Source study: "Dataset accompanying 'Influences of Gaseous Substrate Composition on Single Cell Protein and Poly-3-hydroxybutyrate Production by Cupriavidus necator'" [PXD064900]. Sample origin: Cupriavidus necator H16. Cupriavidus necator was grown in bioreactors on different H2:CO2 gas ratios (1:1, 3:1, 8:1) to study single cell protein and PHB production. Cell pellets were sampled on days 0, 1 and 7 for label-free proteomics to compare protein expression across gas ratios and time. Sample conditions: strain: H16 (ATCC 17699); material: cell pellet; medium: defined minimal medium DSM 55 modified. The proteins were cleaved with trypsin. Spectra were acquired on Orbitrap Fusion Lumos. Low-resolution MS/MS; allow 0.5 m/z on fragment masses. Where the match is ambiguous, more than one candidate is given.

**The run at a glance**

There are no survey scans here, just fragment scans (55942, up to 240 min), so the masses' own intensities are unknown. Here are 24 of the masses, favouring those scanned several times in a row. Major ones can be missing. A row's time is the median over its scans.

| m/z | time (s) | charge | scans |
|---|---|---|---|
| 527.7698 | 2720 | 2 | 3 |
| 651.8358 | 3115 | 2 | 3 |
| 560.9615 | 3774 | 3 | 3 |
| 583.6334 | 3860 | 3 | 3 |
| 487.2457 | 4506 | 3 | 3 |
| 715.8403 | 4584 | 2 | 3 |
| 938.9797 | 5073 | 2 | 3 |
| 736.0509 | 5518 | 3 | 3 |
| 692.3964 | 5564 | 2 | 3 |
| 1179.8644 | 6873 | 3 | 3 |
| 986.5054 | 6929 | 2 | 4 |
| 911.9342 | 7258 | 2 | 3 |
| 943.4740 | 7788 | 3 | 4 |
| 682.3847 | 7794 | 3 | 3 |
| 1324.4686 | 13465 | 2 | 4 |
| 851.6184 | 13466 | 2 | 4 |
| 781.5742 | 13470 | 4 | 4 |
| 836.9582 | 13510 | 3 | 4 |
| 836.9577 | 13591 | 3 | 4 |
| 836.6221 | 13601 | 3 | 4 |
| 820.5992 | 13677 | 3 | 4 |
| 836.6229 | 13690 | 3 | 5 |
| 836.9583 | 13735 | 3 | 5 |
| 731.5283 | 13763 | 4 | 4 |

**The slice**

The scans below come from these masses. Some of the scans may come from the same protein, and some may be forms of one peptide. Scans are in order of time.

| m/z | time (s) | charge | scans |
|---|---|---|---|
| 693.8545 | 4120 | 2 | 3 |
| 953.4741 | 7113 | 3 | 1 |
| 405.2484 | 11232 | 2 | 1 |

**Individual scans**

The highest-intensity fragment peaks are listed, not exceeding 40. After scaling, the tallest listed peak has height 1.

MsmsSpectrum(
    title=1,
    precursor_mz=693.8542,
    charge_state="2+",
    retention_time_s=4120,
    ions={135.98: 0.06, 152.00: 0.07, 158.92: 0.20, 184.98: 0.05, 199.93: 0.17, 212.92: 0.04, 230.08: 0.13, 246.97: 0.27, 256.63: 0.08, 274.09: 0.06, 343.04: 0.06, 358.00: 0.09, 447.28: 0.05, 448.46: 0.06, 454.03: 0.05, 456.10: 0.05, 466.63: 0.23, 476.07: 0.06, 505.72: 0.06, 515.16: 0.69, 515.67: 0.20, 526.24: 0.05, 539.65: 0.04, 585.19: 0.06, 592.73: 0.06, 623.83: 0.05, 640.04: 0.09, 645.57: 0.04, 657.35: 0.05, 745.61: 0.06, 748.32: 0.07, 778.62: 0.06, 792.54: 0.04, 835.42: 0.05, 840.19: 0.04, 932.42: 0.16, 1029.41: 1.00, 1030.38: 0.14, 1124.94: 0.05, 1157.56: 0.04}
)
Rank 1: TGAQPPSYELPAR
Certainty: 0.99
Protein: Flp pilus assembly protein secretin CpaC (cpaC3, Q0KCZ6)
Ions assigned: 343.04 [y3]; 456.10 [y4]; 585.19 [y5]; 748.32 [y6]; 835.42 [y7]; 932.42 [y8]; 466.63 [y8++]; 1029.41 [y9]; 515.16 [y9++]; 1157.56 [y10]; 158.92 [b2]; 230.08 [b3]; 358.00 [b4]; 212.92 [b3-NH3]; 135.98 [Imm-Y]; 1030.38 [y9 13C]

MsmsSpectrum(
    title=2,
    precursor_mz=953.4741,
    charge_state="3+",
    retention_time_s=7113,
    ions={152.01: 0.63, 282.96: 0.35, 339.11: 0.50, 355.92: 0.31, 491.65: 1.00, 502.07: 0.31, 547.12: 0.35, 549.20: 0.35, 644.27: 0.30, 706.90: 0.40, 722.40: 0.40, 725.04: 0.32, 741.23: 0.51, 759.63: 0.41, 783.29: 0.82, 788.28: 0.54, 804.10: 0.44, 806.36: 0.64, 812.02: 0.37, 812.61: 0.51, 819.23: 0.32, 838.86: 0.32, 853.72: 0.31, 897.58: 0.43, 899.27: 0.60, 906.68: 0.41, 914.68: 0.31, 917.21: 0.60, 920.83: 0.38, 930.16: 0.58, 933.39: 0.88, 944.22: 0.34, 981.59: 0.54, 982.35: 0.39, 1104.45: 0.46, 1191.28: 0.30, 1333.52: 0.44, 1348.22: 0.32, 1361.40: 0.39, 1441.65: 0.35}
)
Rank 1: none found

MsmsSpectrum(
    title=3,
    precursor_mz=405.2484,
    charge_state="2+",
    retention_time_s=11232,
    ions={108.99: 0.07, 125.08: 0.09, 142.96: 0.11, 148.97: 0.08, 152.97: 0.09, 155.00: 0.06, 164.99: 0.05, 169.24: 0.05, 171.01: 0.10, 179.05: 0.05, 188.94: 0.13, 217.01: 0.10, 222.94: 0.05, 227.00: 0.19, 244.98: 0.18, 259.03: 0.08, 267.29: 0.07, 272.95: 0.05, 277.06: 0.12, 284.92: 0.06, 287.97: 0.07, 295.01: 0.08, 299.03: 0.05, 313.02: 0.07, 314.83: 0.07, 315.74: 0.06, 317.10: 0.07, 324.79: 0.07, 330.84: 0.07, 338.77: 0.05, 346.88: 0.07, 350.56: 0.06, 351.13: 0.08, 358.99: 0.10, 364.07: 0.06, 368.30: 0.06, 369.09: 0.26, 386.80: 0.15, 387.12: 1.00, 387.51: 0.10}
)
Rank 1: unidentified

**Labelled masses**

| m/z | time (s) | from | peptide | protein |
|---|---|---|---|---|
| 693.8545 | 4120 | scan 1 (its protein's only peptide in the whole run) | TGAQPPSYELPAR | cpaC3 (rests on one peptide) |
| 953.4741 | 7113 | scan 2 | unlabelled | - |
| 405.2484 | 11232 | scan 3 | unlabelled | - |